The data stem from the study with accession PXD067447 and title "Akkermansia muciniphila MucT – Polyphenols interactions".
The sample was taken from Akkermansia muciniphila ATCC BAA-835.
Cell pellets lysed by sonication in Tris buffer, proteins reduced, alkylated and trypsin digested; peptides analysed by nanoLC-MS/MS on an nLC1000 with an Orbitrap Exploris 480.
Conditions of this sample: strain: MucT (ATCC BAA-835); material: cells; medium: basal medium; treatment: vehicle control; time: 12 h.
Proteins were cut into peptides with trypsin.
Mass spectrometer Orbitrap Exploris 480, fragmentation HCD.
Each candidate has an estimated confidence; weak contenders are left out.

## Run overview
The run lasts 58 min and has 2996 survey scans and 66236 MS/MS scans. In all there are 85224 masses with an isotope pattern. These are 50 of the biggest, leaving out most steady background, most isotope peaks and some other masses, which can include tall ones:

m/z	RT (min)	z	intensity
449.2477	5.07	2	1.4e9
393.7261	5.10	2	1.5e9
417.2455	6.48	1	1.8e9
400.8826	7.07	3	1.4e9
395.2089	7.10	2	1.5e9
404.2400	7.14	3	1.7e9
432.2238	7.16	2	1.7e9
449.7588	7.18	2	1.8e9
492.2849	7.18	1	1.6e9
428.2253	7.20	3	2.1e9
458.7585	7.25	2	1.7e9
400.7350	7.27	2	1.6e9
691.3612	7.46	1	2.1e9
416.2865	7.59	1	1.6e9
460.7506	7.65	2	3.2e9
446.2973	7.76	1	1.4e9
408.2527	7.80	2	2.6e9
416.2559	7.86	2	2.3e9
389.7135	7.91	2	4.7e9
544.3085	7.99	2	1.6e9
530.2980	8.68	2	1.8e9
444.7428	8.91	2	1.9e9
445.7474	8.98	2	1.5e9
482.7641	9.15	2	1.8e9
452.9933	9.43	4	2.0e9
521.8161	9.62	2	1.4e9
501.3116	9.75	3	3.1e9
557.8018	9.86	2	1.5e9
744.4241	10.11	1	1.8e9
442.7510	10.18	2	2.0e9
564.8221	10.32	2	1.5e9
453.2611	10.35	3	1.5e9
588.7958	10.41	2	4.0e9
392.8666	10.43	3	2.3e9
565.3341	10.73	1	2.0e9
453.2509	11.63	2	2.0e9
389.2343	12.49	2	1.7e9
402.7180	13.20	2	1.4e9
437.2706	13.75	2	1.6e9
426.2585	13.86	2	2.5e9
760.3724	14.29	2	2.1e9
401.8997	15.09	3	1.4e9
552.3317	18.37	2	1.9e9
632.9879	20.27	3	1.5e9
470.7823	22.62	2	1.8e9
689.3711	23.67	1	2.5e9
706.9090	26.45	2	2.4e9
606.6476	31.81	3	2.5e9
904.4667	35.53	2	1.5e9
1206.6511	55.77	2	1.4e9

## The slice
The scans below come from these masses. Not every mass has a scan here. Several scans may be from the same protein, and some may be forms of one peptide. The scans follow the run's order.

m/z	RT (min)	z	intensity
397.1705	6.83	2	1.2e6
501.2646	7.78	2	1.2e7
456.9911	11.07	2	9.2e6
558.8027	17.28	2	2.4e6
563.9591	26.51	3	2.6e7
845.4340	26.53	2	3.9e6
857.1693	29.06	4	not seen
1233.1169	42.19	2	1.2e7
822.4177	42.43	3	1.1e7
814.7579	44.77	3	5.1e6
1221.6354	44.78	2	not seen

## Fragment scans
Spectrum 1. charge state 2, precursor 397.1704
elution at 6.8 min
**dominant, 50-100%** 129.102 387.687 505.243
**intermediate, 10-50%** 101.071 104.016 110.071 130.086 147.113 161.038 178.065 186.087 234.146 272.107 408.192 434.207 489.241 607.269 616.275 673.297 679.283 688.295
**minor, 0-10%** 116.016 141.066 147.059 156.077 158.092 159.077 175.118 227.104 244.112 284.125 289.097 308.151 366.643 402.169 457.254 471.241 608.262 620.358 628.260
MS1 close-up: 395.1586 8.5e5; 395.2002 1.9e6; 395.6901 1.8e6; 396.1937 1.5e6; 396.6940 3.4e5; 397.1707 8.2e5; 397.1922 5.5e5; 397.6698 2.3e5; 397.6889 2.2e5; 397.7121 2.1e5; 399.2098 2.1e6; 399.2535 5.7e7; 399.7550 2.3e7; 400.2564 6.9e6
Sequence: not identified

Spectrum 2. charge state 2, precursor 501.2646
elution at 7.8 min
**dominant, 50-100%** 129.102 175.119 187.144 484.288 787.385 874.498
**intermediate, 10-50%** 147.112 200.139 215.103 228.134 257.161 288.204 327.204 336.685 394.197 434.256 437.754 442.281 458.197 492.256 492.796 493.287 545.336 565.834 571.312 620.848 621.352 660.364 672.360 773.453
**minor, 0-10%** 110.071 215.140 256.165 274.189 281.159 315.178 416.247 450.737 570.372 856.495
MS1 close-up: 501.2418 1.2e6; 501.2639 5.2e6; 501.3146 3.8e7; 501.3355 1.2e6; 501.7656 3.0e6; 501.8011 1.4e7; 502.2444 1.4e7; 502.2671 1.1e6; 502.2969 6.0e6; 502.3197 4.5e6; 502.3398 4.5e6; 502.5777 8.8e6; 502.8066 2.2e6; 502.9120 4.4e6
Sequence: TLDTHMKR
Confidence in the match: very strong, 99%
Protein: Two component transcriptional regulator, winged helix family (Amuc_1110, B2UR51)
Explained peaks: 110.071 (Imm-H) | 175.119 (y1) | 187.144 (a2) | 215.140 (b2) | 336.685 (y5^2) | 394.197 (y6^2) | 434.256 (y3) | 450.737 (y7^2) | 492.256 (prec-H2O^2) | 571.312 (y4) | 672.360 (y5) | 787.385 (y6)

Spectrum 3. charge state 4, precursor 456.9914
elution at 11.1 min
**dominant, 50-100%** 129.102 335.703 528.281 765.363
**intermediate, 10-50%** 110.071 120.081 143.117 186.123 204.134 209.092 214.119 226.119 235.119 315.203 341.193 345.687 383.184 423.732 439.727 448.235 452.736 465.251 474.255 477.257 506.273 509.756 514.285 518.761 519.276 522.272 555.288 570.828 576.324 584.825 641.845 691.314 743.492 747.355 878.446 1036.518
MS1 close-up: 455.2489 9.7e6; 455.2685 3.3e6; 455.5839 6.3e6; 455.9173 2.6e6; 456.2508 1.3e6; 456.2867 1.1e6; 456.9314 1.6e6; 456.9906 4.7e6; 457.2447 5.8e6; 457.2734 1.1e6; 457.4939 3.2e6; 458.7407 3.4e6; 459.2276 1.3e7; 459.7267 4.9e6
Sequence: unassigned

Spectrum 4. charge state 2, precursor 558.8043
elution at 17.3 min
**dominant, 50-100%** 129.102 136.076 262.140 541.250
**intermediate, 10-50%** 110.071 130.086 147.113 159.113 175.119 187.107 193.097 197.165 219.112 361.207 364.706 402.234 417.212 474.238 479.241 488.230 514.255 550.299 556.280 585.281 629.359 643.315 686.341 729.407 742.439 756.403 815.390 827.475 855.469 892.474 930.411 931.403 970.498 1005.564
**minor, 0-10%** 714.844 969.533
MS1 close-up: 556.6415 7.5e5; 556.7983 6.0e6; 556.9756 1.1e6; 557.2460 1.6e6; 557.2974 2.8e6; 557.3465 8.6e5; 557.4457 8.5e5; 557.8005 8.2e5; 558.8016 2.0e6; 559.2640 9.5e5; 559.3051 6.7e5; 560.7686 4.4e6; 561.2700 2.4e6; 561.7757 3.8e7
Sequence: GNRLDSLVDK
Confidence in the match: very strong, 99%
Protein: Alkaline phosphatase (Amuc_0870, B2UQG8)
Explained peaks: 129.102 (y1-H2O) | 130.086 (y1-NH3) | 147.113 (y1) | 262.140 (y2) | 361.207 (y3) | 556.280 (b5) | 643.315 (b6) | 756.403 (b7) | 827.475 (a8) | 855.469 (b8) | 970.498 (b9)

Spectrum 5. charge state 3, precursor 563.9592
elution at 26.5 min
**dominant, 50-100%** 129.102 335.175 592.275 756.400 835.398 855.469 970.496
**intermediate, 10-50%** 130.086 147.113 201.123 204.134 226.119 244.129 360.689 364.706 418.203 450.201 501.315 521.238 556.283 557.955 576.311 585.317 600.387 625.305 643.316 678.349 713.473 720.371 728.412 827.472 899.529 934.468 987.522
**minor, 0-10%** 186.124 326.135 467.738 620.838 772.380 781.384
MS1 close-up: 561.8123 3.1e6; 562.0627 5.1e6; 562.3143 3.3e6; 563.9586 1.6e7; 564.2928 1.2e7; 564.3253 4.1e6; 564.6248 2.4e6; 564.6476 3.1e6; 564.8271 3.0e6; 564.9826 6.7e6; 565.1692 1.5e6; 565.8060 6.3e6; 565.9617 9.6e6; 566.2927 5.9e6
Compared with scan 4, this peptide measures about 573.26 Da heavier. Recurring here: scan 4's b5, b6, b7, b8, b9 and y1. Moved by the same mass: scan 4's y2 to 835.398 (y8 here), y3 to 934.468 (y9 here).
Sequence: GNRLDSLVDKAADMGK
Confidence in the match: very strong, 99%
Protein: Alkaline phosphatase (Amuc_0870, B2UQG8)
Explained peaks: 129.102 (y1-H2O) | 130.086 (y1-NH3) | 147.113 (y1) | 186.124 (y2-H2O) | 201.123 (SL internal) | 204.134 (y2) | 244.129 (DK internal) | 335.175 (y3) | 360.689 (y7^2) | 418.203 (y8^2) | 450.201 (y4) | 467.738 (y9^2) | 521.238 (y5) | 556.283 (b5) | 557.955 (prec-H2O^3) | 576.311 (b11-H2O^2) | 585.317 (b11^2) | 592.275 (y6) | 620.838 (b12^2) | 625.305 (y12^2) | 643.316 (b6) | 678.349 (b13^2) | 720.371 (y7) | 756.400 (b7) | 772.380 (b15^2) | 827.472 (a8) | 835.398 (y8) | 855.469 (b8) | 934.468 (y9) | 970.496 (b9)

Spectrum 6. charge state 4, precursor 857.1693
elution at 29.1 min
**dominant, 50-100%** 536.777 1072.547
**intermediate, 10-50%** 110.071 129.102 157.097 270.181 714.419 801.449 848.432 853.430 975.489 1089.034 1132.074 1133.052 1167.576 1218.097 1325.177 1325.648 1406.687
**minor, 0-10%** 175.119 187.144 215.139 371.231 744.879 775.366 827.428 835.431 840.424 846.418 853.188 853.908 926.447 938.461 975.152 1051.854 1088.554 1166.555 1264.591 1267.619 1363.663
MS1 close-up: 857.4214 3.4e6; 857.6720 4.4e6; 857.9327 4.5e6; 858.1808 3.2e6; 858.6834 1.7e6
Sequence: none found

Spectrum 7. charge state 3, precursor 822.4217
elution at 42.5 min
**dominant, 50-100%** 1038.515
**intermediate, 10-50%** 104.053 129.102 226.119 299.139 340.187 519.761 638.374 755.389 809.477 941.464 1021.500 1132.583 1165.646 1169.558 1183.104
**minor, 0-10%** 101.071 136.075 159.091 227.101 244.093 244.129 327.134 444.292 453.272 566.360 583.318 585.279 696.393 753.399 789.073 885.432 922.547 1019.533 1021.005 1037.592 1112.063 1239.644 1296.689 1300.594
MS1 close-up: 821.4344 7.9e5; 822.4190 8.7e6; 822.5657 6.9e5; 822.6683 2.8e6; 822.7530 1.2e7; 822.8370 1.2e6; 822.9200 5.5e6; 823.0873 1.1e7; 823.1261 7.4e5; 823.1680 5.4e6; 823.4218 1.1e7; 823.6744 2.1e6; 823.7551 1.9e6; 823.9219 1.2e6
Sequence: DKPELILLDQMMPGMDGHGVLR
Confidence in the match: very strong, 98%
Protein: Two component transcriptional regulator, winged helix family (Amuc_1110, B2UR51)
Explained peaks: 101.071 (Imm-Q) | 104.053 (Imm-M) | 226.119 (b2-H2O) | 227.101 (b2-NH3) | 244.093 (DQ internal) | 244.129 (b2) | 340.187 (b6-NH3^2) | 444.292 (y4) | 453.272 (b8-NH3^2) | 519.761 (y10^2) | 585.279 (y11^2) | 638.374 (y6) | 696.393 (b6) | 753.399 (y7) | 809.477 (b7) | 885.432 (y16^2) | 941.464 (y9) | 1021.500 (y10-NH3) | 1037.592 (b9) | 1038.515 (y10) | 1165.646 (b10) | 1169.558 (y11) | 1296.689 (b11) | 1300.594 (y12)

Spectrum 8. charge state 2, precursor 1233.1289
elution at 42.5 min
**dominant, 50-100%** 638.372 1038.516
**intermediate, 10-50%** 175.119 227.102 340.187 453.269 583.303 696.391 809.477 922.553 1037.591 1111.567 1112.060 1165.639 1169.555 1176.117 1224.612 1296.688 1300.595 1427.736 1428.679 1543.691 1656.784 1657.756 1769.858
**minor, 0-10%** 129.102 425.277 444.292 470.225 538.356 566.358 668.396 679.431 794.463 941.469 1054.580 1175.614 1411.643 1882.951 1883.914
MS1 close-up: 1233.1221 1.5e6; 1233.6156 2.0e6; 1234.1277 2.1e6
The same neutral mass as scan 7, in a different charge state and at about the same time. The peaks in common include that scan's b10, b11, y4, y6, y9, y10, y11 and y12.
Sequence: DKPELILLDQMMPGMDGHGVLR
Confidence in the match: very strong, 99%
Protein: Two component transcriptional regulator, winged helix family (Amuc_1110, B2UR51)
Explained peaks: 175.119 (y1) | 227.102 (b2-NH3) | 340.187 (PEL internal) | 444.292 (y4) | 453.269 (PELI internal) | 470.225 (b4) | 566.358 (PELIL internal) | 583.303 (b5) | 638.372 (y6) | 668.396 (a6) | 696.391 (b6) | 809.477 (b7) | 922.553 (b8) | 941.469 (y9) | 1037.591 (b9) | 1038.516 (y10) | 1111.567 (y20^2) | 1112.060 (y20^2 M+1) | 1165.639 (b10) | 1169.555 (y11) | 1175.614 (y21^2) | 1176.117 (y21^2 M+1) | 1224.612 (prec-NH3^2) | 1296.688 (b11) | 1300.595 (y12) | 1411.643 (y13-NH3) | 1427.736 (b12) | 1428.679 (y13) | 1543.691 (y14) | 1656.784 (y15) | 1769.858 (y16) | 1882.951 (y17)

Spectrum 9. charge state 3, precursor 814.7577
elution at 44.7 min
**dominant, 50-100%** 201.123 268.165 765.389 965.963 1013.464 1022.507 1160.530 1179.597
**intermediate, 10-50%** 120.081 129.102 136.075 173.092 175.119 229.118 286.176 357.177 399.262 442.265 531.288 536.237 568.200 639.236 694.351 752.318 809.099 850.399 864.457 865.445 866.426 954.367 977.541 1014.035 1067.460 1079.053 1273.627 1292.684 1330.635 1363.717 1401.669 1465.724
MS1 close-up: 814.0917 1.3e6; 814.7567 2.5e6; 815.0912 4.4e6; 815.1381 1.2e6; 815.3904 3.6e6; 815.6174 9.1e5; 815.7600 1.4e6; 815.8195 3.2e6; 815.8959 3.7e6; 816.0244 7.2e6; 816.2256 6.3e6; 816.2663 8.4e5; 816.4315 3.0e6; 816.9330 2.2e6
Sequence: ATILIAEDDHAISDLVAYNLER
Confidence in the match: very strong, 99%
Protein: Two component transcriptional regulator, winged helix family (Amuc_1110, B2UR51)
Explained peaks: 136.075 (Imm-Y) | 173.092 (b2) | 175.119 (y1) | 201.123 (IS internal) | 268.165 (b3-H2O) | 286.176 (b3) | 399.262 (b4) | 531.288 (y4) | 694.351 (y5) | 765.389 (y6) | 864.457 (y7) | 965.963 (y17^2) | 977.541 (y8) | 1022.507 (y18^2) | 1079.053 (y19^2) | 1179.597 (y10) | 1292.684 (y11) | 1363.717 (y12) | 1465.724 (b14)
Apparently also in the isolation window: DIAGLFYNTVEMEK, 2+, precursor 815.40. Ions: 229.118 (b2) | 357.177 (b4) | 536.237 (y4) | 850.399 (y7) | 1013.464 (y8) | 1160.530 (y9) | 1330.635 (y11) | 1401.669 (y12)

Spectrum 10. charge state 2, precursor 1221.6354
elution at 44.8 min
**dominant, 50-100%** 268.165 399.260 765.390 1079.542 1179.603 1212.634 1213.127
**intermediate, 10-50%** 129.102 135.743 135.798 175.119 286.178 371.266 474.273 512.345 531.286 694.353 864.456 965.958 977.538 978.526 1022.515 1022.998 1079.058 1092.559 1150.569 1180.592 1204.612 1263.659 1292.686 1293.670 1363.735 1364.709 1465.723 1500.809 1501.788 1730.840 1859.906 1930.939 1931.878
Same neutral mass as scan 9, in a different charge state and at about the same time. Recurring here: scan 9's y7, y8, y10, y11, y12, y17^2, y18^2 and y19^2.
Sequence: ATILIAEDDHAISDLVAYNLER
Confidence in the match: very strong, 99%
Protein: Two component transcriptional regulator, winged helix family (Amuc_1110, B2UR51)
Explained peaks: 175.119 (y1) | 268.165 (b3-H2O) | 286.178 (b3) | 371.266 (a4) | 399.260 (b4) | 512.345 (b5) | 531.286 (y4) | 694.353 (y5) | 765.390 (y6) | 864.456 (y7) | 965.958 (y17^2) | 977.538 (y8) | 1022.515 (y18^2) | 1079.058 (y19^2) | 1079.542 (b10) | 1092.559 (y9) | 1150.569 (b11) | 1179.603 (y10) | 1212.634 (prec-H2O^2) | 1213.127 (prec-NH3^2) | 1263.659 (b12) | 1292.686 (y11) | 1363.735 (y12) | 1465.723 (b14) | 1500.809 (y13) | 1730.840 (y15) | 1859.906 (y16) | 1930.939 (y17)

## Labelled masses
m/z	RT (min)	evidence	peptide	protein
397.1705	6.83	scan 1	not assigned	-
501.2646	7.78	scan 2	TLDTHMKR	Two component transcriptional regulator, winged helix family (B2UR51)
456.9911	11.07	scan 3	not assigned	-
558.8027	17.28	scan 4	GNRLDSLVDK	Alkaline phosphatase (B2UQG8)
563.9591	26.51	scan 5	GNRLDSLVDKAADMGK	Alkaline phosphatase (B2UQG8)
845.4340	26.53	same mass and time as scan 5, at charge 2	GNRLDSLVDKAADMGK	Alkaline phosphatase (B2UQG8)
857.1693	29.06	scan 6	not assigned	-
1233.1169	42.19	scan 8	DKPELILLDQMMPGMDGHGVLR	Two component transcriptional regulator, winged helix family (B2UR51)
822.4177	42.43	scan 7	DKPELILLDQMMPGMDGHGVLR	Two component transcriptional regulator, winged helix family (B2UR51)
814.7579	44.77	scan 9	ATILIAEDDHAISDLVAYNLER	Two component transcriptional regulator, winged helix family (B2UR51)
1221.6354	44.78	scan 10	ATILIAEDDHAISDLVAYNLER	Two component transcriptional regulator, winged helix family (B2UR51)

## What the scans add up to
- Scans 2, 7, 8, 9 and 10: 3 peptides of Two component transcriptional regulator, winged helix family (Amuc_1110, B2UR51). These scans cover residues 2-23, 44-65 and 193-200 of its 234 residues.
- Scans 4 and 5: 2 peptides of Alkaline phosphatase (Amuc_0870, B2UQG8). These scans cover residues 121-136 of its 381 residues.